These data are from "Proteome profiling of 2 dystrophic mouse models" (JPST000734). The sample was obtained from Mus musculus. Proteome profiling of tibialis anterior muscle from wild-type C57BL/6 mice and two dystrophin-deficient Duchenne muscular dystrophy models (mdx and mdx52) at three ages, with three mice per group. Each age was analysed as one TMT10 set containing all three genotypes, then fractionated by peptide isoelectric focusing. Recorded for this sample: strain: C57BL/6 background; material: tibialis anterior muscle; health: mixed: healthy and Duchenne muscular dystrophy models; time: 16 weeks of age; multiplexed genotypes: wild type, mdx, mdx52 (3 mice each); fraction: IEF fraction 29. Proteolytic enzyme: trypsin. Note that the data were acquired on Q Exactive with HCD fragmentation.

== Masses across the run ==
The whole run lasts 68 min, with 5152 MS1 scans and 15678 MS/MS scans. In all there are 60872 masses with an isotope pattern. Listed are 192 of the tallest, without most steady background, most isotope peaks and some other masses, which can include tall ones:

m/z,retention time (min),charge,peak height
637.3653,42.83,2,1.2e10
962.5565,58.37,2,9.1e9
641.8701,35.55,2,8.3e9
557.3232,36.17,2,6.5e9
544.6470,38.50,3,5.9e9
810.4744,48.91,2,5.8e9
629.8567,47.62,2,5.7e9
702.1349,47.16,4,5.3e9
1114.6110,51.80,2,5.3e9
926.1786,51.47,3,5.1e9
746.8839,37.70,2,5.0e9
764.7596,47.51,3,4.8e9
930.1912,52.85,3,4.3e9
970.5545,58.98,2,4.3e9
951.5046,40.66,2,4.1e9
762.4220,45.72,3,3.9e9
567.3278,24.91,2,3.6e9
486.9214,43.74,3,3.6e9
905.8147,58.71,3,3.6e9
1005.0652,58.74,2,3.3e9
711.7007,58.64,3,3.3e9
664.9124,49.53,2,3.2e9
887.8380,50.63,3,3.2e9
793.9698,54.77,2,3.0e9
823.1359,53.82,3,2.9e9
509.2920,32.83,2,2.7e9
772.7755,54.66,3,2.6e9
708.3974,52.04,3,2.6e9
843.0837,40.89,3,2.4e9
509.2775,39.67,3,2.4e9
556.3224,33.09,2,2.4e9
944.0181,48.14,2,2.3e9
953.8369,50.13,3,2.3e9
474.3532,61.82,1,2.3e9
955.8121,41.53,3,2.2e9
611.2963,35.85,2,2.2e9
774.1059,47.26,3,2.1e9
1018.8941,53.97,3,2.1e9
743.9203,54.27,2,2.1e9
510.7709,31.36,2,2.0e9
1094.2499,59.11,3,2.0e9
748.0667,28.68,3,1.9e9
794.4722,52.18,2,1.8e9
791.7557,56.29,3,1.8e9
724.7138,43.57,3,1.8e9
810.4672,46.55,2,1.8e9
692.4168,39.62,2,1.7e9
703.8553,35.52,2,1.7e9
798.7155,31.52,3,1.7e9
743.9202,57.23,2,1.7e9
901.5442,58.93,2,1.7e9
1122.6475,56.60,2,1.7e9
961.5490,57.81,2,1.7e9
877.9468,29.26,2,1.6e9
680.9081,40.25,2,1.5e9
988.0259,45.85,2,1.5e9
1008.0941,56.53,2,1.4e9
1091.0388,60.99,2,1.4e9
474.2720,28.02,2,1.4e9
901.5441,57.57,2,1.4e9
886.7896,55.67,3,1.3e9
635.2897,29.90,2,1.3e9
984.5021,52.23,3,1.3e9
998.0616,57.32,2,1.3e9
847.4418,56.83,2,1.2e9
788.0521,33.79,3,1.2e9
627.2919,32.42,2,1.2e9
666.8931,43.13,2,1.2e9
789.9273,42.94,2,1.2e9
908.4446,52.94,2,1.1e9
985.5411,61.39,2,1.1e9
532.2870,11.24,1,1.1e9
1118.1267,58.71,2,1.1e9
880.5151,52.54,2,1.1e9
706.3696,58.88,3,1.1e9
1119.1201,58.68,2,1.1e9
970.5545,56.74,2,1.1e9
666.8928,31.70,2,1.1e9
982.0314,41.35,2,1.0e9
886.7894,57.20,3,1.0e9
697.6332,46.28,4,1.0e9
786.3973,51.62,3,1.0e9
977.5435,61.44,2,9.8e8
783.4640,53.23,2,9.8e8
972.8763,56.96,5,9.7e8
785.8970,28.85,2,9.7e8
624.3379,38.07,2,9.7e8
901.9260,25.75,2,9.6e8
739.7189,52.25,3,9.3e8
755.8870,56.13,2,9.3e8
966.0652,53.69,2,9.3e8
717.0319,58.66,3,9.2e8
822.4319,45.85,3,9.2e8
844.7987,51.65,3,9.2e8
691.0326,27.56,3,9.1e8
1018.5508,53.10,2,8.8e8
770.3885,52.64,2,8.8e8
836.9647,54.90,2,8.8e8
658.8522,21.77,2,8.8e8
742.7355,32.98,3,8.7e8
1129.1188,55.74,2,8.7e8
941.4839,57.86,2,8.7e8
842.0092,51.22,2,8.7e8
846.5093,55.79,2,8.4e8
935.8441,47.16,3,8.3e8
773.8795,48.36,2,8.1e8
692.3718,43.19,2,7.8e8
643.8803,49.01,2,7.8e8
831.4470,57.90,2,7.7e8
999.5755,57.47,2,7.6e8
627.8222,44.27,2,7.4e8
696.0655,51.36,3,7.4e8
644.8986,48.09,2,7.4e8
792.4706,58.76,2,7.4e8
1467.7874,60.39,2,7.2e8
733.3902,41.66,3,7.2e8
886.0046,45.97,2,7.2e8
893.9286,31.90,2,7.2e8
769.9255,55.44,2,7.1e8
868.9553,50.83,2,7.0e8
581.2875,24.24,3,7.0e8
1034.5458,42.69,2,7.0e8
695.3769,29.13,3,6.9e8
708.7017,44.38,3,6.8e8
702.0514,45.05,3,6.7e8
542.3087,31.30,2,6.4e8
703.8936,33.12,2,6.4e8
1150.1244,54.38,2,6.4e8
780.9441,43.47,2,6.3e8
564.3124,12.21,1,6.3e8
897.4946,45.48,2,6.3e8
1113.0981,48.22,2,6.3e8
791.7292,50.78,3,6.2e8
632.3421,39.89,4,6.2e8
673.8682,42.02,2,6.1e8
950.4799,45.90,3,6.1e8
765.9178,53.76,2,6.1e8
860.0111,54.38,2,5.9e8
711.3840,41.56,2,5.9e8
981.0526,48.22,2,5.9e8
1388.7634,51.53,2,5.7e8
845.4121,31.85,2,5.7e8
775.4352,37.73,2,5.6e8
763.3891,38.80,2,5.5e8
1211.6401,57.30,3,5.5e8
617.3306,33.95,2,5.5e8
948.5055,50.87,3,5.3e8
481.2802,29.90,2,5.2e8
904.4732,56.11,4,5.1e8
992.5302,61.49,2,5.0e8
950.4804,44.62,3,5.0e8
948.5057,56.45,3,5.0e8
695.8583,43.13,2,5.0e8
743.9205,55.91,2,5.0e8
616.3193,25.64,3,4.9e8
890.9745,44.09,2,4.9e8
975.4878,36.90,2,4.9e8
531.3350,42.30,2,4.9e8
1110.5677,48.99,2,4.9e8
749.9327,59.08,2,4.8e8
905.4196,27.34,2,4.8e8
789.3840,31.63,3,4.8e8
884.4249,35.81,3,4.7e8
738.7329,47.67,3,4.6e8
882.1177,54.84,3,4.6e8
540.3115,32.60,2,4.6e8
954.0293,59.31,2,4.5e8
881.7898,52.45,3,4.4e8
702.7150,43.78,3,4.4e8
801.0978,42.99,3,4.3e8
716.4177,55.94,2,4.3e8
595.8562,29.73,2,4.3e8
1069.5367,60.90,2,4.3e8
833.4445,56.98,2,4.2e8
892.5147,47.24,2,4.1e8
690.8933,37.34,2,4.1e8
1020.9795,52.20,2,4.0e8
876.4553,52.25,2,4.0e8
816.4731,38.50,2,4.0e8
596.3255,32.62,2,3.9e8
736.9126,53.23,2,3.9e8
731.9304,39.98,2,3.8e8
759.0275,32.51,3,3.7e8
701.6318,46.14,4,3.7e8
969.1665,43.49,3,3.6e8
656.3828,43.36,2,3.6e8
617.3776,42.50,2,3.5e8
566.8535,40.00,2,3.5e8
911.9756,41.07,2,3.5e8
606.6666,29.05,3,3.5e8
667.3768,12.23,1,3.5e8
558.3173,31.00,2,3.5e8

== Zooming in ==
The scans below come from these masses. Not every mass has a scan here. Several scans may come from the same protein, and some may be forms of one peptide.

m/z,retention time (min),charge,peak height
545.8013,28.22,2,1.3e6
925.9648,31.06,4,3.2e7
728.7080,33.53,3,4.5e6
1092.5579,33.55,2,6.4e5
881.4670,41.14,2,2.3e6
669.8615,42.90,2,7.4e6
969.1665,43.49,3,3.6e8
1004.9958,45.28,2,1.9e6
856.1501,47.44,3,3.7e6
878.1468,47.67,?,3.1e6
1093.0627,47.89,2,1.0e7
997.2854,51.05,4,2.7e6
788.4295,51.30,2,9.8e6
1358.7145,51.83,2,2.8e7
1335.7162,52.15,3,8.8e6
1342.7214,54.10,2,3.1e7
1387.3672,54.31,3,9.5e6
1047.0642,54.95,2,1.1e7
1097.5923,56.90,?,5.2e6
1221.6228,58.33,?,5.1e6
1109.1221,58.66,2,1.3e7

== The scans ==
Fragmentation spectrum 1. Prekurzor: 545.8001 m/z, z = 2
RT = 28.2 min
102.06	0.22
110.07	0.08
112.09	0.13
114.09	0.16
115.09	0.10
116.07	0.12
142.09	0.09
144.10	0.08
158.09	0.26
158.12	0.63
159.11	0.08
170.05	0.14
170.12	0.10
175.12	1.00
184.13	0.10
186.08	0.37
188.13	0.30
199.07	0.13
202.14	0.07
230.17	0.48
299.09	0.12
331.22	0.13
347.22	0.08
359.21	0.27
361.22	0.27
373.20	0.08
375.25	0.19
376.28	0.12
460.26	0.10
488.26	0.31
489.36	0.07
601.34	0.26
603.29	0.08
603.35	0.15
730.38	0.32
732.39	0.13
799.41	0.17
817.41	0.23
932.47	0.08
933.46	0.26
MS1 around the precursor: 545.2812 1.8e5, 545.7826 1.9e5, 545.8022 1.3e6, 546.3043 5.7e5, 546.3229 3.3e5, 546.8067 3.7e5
Peak annotations: y1+ 175.12, y3+ 361.22, y5+ 603.35, y6+ 732.39, b1+ 359.21, b2+ 488.26, b3+ 601.34, b4+ 730.38, b5+ 817.41, y1-NH3+ 158.09, b5-H2O+ 799.41, a1+ 331.22, a2+ 460.26, imm(E) 102.06, imm(R-NH3) 112.09, whole tag 230.17
Sequence: [TMT6plex]-EELESVR [0.99]

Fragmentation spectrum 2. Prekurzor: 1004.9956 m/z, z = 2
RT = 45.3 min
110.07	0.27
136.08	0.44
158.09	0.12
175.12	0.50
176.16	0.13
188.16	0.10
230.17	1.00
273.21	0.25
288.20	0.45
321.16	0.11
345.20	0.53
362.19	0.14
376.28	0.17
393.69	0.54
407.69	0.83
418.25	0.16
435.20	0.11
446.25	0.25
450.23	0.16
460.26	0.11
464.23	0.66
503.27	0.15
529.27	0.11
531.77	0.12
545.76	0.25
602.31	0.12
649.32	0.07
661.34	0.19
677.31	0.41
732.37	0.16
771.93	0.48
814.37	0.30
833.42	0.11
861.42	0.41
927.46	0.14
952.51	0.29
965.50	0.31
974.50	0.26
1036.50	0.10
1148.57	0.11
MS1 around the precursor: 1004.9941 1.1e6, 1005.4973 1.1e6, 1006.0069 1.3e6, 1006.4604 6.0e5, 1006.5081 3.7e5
Peak annotations: y1+ 175.12, y9+ 1148.57, b1+ 345.20, b2+ 446.25, b5+ 661.34, b6+ 732.37, b7+ 861.42, b8+ 974.50, y1-NH3+ 158.09, y2-NH3+ 321.16, y3-NH3+ 435.20, a2+ 418.25, a7+ 833.42, imm(Y) 136.08, whole tag 230.17
Sequence: [TMT6plex]-DTTGGAEITGYYVNYR [0.90]

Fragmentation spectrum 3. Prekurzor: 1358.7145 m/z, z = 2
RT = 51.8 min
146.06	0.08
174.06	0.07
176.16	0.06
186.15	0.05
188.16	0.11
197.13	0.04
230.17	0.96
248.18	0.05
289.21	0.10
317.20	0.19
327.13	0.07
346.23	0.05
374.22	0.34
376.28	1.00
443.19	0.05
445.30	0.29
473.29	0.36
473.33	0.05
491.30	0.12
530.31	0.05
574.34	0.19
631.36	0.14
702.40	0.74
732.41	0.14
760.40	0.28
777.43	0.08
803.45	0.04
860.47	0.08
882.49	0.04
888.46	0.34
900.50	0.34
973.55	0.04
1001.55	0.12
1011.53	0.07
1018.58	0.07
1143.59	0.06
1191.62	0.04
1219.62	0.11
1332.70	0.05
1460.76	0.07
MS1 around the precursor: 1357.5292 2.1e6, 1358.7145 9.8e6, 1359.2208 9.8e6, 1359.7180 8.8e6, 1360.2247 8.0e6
Peak annotations: y1+ 376.28, y2+ 491.30, y4+ 702.40, y5+ 803.45, y6+ 900.50, y8+ 1143.59, b1+ 317.20, b2+ 374.22, b3+ 473.29, b4+ 574.34, b5+ 631.36, b6+ 760.40, b7+ 888.46, b8+ 1001.55, b9+ 1219.62, b10+ 1332.70, b11+ 1460.76, y6-H2O+ 882.49, y7-H2O+ 1011.53, a1+ 289.21, a2+ 346.23, a3+ 445.30, a6+ 732.41, a7+ 860.47, a8+ 973.55, a9+ 1191.62, int. PND 327.13, whole tag 230.17
Sequence: [TMT6plex]-SGVTGEQIW[Dioxidation]LQINEPTPNDK[TMT6plex] [0.90]

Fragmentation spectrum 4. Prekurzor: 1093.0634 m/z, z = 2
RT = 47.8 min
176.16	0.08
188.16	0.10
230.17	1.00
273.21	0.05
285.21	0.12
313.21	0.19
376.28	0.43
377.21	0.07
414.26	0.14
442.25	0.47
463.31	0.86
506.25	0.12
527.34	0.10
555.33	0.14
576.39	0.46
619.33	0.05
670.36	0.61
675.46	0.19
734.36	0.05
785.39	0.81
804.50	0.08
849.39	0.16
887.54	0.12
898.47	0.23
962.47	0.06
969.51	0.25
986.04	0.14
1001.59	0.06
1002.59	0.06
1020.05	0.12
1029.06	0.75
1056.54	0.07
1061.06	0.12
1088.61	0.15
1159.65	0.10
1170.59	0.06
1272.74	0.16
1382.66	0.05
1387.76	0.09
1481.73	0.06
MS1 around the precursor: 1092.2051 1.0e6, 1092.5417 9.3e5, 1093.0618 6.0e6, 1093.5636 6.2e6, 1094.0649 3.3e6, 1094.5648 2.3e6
Peak annotations: y1+ 376.28, y2+ 463.31, y3+ 576.39, y4+ 675.46, y5+ 804.50, b1+ 377.21, b2+ 506.25, b3+ 619.33, b4+ 734.36, b5+ 849.39, b6+ 962.47, y6-CH4SO+ 887.54, y7-CH4SO+ 1001.59, y8-CH4SO+ 1088.61, y9-CH4SO+ 1159.65, y10-CH4SO+ 1272.74, y11-CH4SO+ 1387.76, b2-CH4SO+ 442.25, b3-CH4SO+ 555.33, b4-CH4SO+ 670.36, b5-CH4SO+ 785.39, b6-CH4SO+ 898.47, b7-CH4SO+ 969.51, b8-CH4SO+ 1056.54, b9-CH4SO+ 1170.59, precursor-CH4SO++ 1061.06, whole tag 230.17, y7-CH4SO+ isotope 1002.59
Sequence: [TMT6plex]-M[Oxidation]EIDDLASNM[Oxidation]EVISK[TMT6plex] [0.99]

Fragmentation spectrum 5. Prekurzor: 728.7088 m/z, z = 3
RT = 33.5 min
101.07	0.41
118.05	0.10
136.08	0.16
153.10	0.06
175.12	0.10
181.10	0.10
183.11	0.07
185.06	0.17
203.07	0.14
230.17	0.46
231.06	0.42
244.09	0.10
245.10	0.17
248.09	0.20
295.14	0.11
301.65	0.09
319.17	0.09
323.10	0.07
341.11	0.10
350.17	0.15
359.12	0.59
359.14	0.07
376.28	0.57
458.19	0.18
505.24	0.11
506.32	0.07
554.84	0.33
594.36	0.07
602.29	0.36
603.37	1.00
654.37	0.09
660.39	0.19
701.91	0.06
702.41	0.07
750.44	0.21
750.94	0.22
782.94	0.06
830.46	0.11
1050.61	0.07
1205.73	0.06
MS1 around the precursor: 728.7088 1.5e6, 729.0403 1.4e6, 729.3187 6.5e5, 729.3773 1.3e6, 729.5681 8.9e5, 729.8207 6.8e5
Peak annotations: y1+ 376.28, y3+ 654.37, y4++ 506.32, y5++ 554.84, y6+ 1205.73, y6++ 603.37, y7++ 660.39, b2+ 231.06, b3+ 359.12, b4+ 458.19, y3-NH3++ 319.17, y6-H2O++ 594.36, b3-H2O+ 341.11, a2+ 203.07, int. DQ 244.09, int. PM[Oxidation] 245.10, int. PM[Oxidation]N 359.14, int. PPK[TMT6plex]YD 830.46, imm(Q) 101.07, imm(Y) 136.08, whole tag 230.17
Sequence: DDQVYPM[Oxidation]NPPK[TMT6plex]YDK[TMT6plex] [0.85]; DDQVYP[Oxidation]MNPPK[TMT6plex]YDK[TMT6plex] [0.15]

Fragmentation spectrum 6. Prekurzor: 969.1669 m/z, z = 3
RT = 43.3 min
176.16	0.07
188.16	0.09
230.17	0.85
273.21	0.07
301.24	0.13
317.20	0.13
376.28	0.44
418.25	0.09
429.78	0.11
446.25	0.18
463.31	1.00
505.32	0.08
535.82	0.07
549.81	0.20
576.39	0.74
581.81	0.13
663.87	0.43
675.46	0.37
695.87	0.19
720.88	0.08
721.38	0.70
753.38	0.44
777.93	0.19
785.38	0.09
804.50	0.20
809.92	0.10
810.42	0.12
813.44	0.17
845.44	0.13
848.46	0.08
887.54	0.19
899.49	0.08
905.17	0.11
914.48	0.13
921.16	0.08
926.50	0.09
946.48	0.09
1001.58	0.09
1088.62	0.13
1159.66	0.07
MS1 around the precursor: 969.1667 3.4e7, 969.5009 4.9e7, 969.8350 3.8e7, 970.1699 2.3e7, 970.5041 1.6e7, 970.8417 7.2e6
Peak annotations: y1+ 376.28, y2+ 463.31, y3+ 576.39, y4+ 675.46, y5+ 804.50, b1+ 317.20, b2+ 446.25, b9++ 785.38, y6-CH4SO+ 887.54, y7-CH4SO+ 1001.58, y8-CH4SO+ 1088.62, y9-CH4SO+ 1159.66, a2+ 418.25, whole tag 230.17
Sequence: [TMT6plex]-SEMK[TMT6plex]M[Dioxidation]EIDDLASNM[Oxidation]EVISK[TMT6plex] [0.20]; [TMT6plex]-SEM[Dioxidation]K[TMT6plex]MEIDDLASNM[Oxidation]EVISK[TMT6plex] [0.15]

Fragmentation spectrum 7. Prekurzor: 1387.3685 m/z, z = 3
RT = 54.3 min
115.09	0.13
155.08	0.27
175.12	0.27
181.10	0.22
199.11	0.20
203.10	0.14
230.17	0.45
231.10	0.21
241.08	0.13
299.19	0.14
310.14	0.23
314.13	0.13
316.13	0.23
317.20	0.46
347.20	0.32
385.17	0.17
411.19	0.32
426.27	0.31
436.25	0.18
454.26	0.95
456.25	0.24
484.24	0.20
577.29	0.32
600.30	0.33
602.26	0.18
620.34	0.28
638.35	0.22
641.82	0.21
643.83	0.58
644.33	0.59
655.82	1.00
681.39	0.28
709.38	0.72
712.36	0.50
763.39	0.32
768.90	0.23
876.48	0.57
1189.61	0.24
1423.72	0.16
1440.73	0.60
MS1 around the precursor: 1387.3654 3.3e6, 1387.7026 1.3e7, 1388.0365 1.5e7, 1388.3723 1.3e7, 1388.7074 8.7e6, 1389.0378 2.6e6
Peak annotations: y1+ 175.12, y3+ 347.20, y5+ 577.29, y7+ 763.39, y8+ 876.48, y11+ 1189.61, y12++ 643.83, y14+ 1440.73, b1+ 317.20, b2+ 454.26, b4+ 638.35, b5+ 709.38, b10++ 655.82, b11+ 1423.72, b11++ 712.36, b12++ 768.90, b2-H2O+ 436.25, b4-H2O+ 620.34, a2+ 426.27, a5+ 681.39, int. PG 155.08, int. PT-H2O 181.10, int. PT 199.11, int. TE-CO 203.10, int. TE 231.10, int. PTD 314.13, int. PW[Dioxidation] 316.13, int. PTEG 385.17, int. PPTD 411.19, int. PTEGV 484.24, int. PW[Dioxidation]TGQ 602.26, whole tag 230.17, y12++ isotope 644.33
Sequence: [TMT6plex]-SHPSAPW[Dioxidation]TGQIIVTEEEPTEGVIPGPPTDLSVTEATR [0.35]

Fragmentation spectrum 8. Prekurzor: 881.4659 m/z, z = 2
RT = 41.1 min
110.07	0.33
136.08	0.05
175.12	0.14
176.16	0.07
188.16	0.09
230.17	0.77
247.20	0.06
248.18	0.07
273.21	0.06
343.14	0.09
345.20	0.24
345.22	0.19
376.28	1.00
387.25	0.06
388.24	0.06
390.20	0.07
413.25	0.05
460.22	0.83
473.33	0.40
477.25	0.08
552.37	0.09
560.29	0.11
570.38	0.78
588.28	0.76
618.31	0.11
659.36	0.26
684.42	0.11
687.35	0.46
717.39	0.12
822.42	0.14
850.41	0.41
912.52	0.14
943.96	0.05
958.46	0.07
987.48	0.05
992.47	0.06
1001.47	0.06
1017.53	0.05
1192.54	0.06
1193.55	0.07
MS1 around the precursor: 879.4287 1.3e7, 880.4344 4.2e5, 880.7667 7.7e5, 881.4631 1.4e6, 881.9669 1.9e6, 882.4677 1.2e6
Peak annotations: y1+ 376.28, y2+ 473.33, y3+ 570.38, y4+ 684.42, y6+ 912.52, b1+ 345.20, b2+ 460.22, b3+ 588.28, b4+ 687.35, b5+ 850.41, b8+ 1192.54, y3-H2O+ 552.37, a3+ 560.29, a4+ 659.36, a5+ 822.42, int. PMN 343.14, imm(Y) 136.08, whole tag 230.17, b8+ isotope 1193.55
Sequence: [TMT6plex]-DDQVYPMNPPK[TMT6plex] [0.99]

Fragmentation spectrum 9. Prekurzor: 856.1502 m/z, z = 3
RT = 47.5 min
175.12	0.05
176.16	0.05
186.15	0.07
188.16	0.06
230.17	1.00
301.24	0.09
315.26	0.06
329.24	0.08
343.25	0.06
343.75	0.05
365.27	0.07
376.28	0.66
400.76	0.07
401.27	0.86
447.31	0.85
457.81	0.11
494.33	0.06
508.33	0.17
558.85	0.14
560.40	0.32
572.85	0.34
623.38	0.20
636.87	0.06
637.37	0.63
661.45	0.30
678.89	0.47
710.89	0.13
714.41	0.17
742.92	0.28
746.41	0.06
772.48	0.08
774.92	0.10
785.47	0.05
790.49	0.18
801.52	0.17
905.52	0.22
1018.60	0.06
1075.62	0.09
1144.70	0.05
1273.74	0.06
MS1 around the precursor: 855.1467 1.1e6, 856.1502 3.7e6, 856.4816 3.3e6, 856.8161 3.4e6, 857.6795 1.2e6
Peak annotations: y1+ 376.28, y2+ 447.31, y3+ 560.40, y4+ 661.45, y5+ 790.49, y6+ 905.52, y7+ 1018.60, y8+ 1075.62, b1+ 329.24, b2++ 343.75, b3+ 801.52, b3++ 401.27, b4++ 457.81, b5++ 508.33, b6+ 1144.70, b6++ 572.85, b7+ 1273.74, b7++ 637.37, b8++ 710.89, b9++ 746.41, b10++ 774.92, y5-H2O+ 772.48, a1+ 301.24, whole tag 230.17
Sequence: [TMT6plex]-VK[TMT6plex]N[Deamidated]LTEEM[Oxidation]AGLDETIAK[TMT6plex] [0.99]

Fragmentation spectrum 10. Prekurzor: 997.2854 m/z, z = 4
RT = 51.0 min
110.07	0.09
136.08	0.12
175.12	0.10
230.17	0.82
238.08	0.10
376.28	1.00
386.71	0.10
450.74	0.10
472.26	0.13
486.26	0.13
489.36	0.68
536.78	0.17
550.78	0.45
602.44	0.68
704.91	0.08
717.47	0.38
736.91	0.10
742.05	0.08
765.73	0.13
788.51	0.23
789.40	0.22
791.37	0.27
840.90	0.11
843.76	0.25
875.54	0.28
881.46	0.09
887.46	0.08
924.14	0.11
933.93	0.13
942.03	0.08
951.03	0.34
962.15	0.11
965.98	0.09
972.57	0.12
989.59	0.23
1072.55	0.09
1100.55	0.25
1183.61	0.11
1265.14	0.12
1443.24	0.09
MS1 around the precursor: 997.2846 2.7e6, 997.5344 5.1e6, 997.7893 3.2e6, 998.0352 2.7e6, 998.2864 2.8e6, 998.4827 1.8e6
Peak annotations: y1+ 376.28, y2+ 489.36, y3+ 602.44, y4+ 717.47, y5+ 788.51, y6+ 875.54, y7+ 989.59, b4++ 386.71, b5++ 450.74, b6++ 486.26, b7+ 1100.55, b7++ 550.78, b12++ 791.37, b13++ 840.90, b15++ 933.93, b16+++ 742.05, b17+++ 765.73, b18++ 1183.61, b18+++ 789.40, b19++ 1265.14, b19+++ 843.76, b20+++ 881.46, b21+++ 924.14, b22+++ 962.15, y7-NH3+ 972.57, imm(Y) 136.08, whole tag 230.17
Sequence: [TMT6plex]-QREEQAEPD[Dehydrated]GTEVADK[TMT6plex]AAYLQNLNSADLLK[TMT6plex] [0.70]; [TMT6plex]-QREEQAEPDGT[Dehydrated]EVADK[TMT6plex]AAYLQNLNSADLLK[TMT6plex] [0.10]; [TMT6plex]-QREEQAEPDGTE[Dehydrated]VADK[TMT6plex]AAYLQNLNSADLLK[TMT6plex] [0.05]

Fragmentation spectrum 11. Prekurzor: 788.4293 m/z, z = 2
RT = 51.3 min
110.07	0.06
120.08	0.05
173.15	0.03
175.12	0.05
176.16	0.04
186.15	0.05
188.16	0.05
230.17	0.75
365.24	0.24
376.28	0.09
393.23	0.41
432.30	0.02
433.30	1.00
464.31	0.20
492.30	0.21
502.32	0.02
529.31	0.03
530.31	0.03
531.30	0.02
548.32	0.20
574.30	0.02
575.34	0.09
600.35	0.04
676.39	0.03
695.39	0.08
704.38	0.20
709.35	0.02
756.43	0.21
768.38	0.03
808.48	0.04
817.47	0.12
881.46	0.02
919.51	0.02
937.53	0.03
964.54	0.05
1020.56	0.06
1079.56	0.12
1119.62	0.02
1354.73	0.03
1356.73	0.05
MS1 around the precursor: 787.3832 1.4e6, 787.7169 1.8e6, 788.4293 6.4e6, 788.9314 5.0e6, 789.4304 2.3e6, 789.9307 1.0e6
Peak annotations: y1+ 376.28, y2+ 433.30, y3+ 548.32, y4+ 695.39, y5+ 808.48, y6+ 937.53, b1+ 393.23, b2+ 492.30, b4+ 768.38, b5+ 881.46, y3-H2O+ 530.31, y3-NH3+ 531.30, y6-H2O+ 919.51, y7-CH4SO+ 1020.56, y8-CH4SO+ 1119.62, b3-CH4SO+ 575.34, b4-CH4SO+ 704.38, b5-CH4SO+ 817.47, b6-CH4SO+ 964.54, b7-CH4SO+ 1079.56, a1+ 365.24, a2+ 464.31, precursor-CH4SO++ 756.43, imm(F) 120.08, whole tag 230.17
Sequence: [TMT6plex]-YVM[Oxidation]ELFDGK[TMT6plex] [0.99]

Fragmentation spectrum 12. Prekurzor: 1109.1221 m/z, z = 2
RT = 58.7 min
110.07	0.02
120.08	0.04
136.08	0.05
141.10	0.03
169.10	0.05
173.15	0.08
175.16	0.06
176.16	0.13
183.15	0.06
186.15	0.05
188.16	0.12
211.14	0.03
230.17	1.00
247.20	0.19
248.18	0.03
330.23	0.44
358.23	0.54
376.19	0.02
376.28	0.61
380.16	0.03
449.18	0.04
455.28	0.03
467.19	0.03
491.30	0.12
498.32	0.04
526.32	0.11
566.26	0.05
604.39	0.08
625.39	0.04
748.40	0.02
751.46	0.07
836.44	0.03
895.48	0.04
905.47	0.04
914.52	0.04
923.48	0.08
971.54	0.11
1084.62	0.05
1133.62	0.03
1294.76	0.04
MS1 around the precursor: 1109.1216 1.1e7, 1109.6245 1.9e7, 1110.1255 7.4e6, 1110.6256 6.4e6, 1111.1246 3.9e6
Peak annotations: y1+ 376.28, y2+ 491.30, y3+ 604.39, y4+ 751.46, y5+ 914.52, y6+ 971.54, y7+ 1084.62, y9+ 1294.76, b1+ 358.23, b2+ 455.28, b3+ 526.32, b4+ 625.39, b7+ 836.44, b8+ 923.48, b10+ 1133.62, b8-H2O+ 905.47, a1+ 330.23, a3+ 498.32, a8+ 895.48, int. PA-CO 141.10, int. PA 169.10, int. PI-CO 183.15, int. PI 211.14, imm(F) 120.08, imm(Y) 136.08, whole tag 230.17
Sequence: [TMT6plex]-QPAVD[Dehydrated]GGSPILGYFIDK[TMT6plex] [0.80]

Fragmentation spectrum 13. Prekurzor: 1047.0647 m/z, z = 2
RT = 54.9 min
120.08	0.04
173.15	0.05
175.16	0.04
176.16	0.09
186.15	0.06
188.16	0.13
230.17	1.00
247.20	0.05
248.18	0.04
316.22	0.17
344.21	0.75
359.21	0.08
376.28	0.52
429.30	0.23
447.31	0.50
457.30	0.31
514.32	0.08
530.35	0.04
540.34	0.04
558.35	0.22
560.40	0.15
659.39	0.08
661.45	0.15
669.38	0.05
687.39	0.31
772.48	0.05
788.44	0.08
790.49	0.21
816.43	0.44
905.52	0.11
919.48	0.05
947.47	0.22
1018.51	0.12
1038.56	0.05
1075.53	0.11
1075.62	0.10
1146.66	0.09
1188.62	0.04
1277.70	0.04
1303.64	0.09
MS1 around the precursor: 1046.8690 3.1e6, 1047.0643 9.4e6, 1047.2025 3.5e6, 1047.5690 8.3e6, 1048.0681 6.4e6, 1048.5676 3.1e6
Relative to scan 9, this peptide measures about 473.31 Da lighter. The peaks in common include that scan's y1+, y2+, y3+, y4+, y5+, y6+ and y8+.
Peak annotations: y1+ 376.28, y2+ 447.31, y3+ 560.40, y4+ 661.45, y5+ 790.49, y6+ 905.52, y8+ 1075.62, y9+ 1146.66, y10+ 1277.70, b1+ 344.21, b2+ 457.30, b3+ 558.35, b4+ 687.39, b5+ 816.43, b6+ 947.47, b7+ 1018.51, b8+ 1075.53, b9+ 1188.62, b10+ 1303.64, y5-H2O+ 772.48, b3-H2O+ 540.34, b4-H2O+ 669.38, a1+ 316.22, a2+ 429.30, a3+ 530.35, a4+ 659.39, a5+ 788.44, a6+ 919.48, precursor-NH3++ 1038.56, whole tag 230.17
Sequence: [TMT6plex]-NLTEEMAGLDETIAK[TMT6plex] [0.99]

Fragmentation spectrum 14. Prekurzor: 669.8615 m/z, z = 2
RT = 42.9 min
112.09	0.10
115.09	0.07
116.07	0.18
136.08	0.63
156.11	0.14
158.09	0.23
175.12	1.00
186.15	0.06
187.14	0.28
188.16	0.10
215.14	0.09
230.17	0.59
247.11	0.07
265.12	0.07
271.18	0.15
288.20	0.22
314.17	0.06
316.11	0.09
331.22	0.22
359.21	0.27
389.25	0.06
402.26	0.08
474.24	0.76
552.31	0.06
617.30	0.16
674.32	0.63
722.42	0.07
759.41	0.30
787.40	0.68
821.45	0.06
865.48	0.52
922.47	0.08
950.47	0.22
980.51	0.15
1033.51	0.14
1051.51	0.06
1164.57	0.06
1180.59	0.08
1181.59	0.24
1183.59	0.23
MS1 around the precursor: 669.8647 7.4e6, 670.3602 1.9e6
Peak annotations: y1+ 175.12, y2+ 288.20, y3+ 389.25, y4+ 552.31, y6+ 722.42, y7+ 865.48, y8+ 980.51, b1+ 359.21, b2+ 474.24, b3+ 617.30, b4+ 674.32, b5+ 787.40, b6+ 950.47, b7+ 1051.51, y1-NH3+ 158.09, y2-NH3+ 271.18, b7-H2O+ 1033.51, a1+ 331.22, a5+ 759.41, a6+ 922.47, int. TI-CO 187.14, int. TI 215.14, int. YT-H2O 247.11, int. YT 265.12, int. E[Methyl]GL 314.17, int. DE[Methyl]G 316.11, imm(R-NH3) 112.09, imm(Y) 136.08, whole tag 230.17
Sequence: [TMT6plex]-EDE[Methyl]GLYTIR [0.90]

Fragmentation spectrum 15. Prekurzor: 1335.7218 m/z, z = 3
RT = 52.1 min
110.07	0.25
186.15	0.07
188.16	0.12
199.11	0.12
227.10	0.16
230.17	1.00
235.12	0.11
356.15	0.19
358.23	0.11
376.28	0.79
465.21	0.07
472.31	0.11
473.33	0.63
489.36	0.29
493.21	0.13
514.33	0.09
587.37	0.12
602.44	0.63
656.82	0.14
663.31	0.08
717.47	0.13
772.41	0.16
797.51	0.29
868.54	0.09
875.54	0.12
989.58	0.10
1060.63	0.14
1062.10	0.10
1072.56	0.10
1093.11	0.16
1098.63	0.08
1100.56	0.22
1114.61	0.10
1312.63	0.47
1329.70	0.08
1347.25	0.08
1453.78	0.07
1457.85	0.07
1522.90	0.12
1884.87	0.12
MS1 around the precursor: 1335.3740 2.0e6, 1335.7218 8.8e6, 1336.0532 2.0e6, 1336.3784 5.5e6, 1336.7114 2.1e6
Peak annotations: y1+ 376.28, y2+ 489.36, y3+ 602.44, y4+ 717.47, y6+ 875.54, y7+ 989.58, y11+ 1457.85, y15++ 1060.63, b1+ 358.23, b2+ 514.33, b4+ 772.41, b7+ 1100.56, b9+ 1312.63, b9++ 656.82, b15+ 1884.87, a7+ 1072.56, precursor-NH3+++ 1329.70, int. EP-CO 199.11, int. EP 227.10, whole tag 230.17
Sequence: [TMT6plex]-QREEQAEPDGTEVADK[TMT6plex]AAYLQNLNSADLLK[TMT6plex] via the M+1 peak [0.90]

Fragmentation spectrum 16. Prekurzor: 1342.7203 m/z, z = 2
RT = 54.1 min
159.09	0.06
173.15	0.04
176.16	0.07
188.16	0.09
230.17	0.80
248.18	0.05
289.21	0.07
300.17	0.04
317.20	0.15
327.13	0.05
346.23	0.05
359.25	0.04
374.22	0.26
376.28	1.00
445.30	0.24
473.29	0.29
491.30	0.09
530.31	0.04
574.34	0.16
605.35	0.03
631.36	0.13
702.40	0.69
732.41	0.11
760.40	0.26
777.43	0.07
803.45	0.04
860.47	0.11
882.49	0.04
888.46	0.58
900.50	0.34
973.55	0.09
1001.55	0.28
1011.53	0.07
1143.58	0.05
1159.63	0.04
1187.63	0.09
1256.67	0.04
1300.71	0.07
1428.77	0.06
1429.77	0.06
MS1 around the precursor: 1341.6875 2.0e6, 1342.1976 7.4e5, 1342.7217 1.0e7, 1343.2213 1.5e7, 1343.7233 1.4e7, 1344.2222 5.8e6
Against scan 3, this peptide measures about 31.99 Da lighter. Recurring here: that scan's b7+, b8+, y1+, y2+, y4+, y5+, y6+ and y8+. Moved by the same mass: scan 3's b9+ to 1187.63, b10+ to 1300.71, b11+ to 1428.77.
Peak annotations: y1+ 376.28, y2+ 491.30, y3+ 605.35, y4+ 702.40, y5+ 803.45, y6+ 900.50, y8+ 1143.58, y9+ 1256.67, b1+ 317.20, b2+ 374.22, b3+ 473.29, b4+ 574.34, b5+ 631.36, b6+ 760.40, b7+ 888.46, b8+ 1001.55, b9+ 1187.63, b10+ 1300.71, b11+ 1428.77, y1-NH3+ 359.25, y6-H2O+ 882.49, y7-H2O+ 1011.53, a1+ 289.21, a2+ 346.23, a3+ 445.30, a6+ 732.41, a7+ 860.47, a8+ 973.55, a9+ 1159.63, int. IW 300.17, int. PND 327.13, imm(W) 159.09, whole tag 230.17, b11+ isotope 1429.77
Sequence: [TMT6plex]-SGVTGEQIWLQINEPTPNDK[TMT6plex] [0.99]

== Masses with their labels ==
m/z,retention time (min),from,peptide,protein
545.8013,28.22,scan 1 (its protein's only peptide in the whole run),[TMT6plex]-EELESVR,Golgb1 (rests on one peptide)
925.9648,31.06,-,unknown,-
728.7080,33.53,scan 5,DDQVYPM[Oxidation]NPPK[TMT6plex]YDK[TMT6plex] (site uncertain),Myh1
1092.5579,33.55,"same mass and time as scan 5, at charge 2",DDQVYPM[Oxidation]NPPK[TMT6plex]YDK[TMT6plex] (site uncertain),Myh1
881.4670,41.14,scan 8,[TMT6plex]-DDQVYPMNPPK[TMT6plex],Myh1
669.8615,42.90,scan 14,[TMT6plex]-EDE[Methyl]GLYTIR,Myom1
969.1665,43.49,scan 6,[TMT6plex]-SEMK[TMT6plex]M[Dioxidation]EIDDLASNM[Oxidation]EVISK[TMT6plex] (only a guess),"Myh1, if the peptide is right"
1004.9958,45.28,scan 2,[TMT6plex]-DTTGGAEITGYYVNYR,Myom1
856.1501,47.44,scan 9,[TMT6plex]-VK[TMT6plex]N[Deamidated]LTEEM[Oxidation]AGLDETIAK[TMT6plex],Myh1 (or a close relative)
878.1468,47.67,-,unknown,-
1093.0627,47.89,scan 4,[TMT6plex]-M[Oxidation]EIDDLASNM[Oxidation]EVISK[TMT6plex],Myh1
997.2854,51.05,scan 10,[TMT6plex]-QREEQAEPD[Dehydrated]GTEVADK[TMT6plex]AAYLQNLNSADLLK[TMT6plex] (site uncertain),Myh1
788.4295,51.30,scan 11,[TMT6plex]-YVM[Oxidation]ELFDGK[TMT6plex],Myom1
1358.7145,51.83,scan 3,[TMT6plex]-SGVTGEQIW[Dioxidation]LQINEPTPNDK[TMT6plex],Myom1
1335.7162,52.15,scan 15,[TMT6plex]-QREEQAEPDGTEVADK[TMT6plex]AAYLQNLNSADLLK[TMT6plex] via the M+1 peak,Myh1
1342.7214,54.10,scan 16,[TMT6plex]-SGVTGEQIWLQINEPTPNDK[TMT6plex],Myom1
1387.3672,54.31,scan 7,[TMT6plex]-SHPSAPW[Dioxidation]TGQIIVTEEEPTEGVIPGPPTDLSVTEATR (only a guess),"Myom1, if the peptide is right"
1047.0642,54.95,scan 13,[TMT6plex]-NLTEEMAGLDETIAK[TMT6plex],Myh1 (or a close relative)
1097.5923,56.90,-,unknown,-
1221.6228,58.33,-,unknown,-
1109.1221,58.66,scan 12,[TMT6plex]-QPAVD[Dehydrated]GGSPILGYFIDK[TMT6plex] (uncertain),"Myom1, if the peptide is right"

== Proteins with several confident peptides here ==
- Scans 2, 3, 11, 14 and 16: 4 peptides of Myomesin-1 (Myom1, Q62234). These scans cover residues 455-463, 940-955, 1489-1508 and 1511-1519 of its 1667 residues. Scans 7 and 12 may belong here too.
- Scans 4, 5, 8, 9, 10, 13 and 15: 6 peptides of Myosin-1 (Myh1, Q5SX40). These scans cover residues 74-87, 371-400, 982-998 and 1233-1247 of its 1942 residues. 2 of the peptides could also come from a close relative. Scan 6 may belong here too.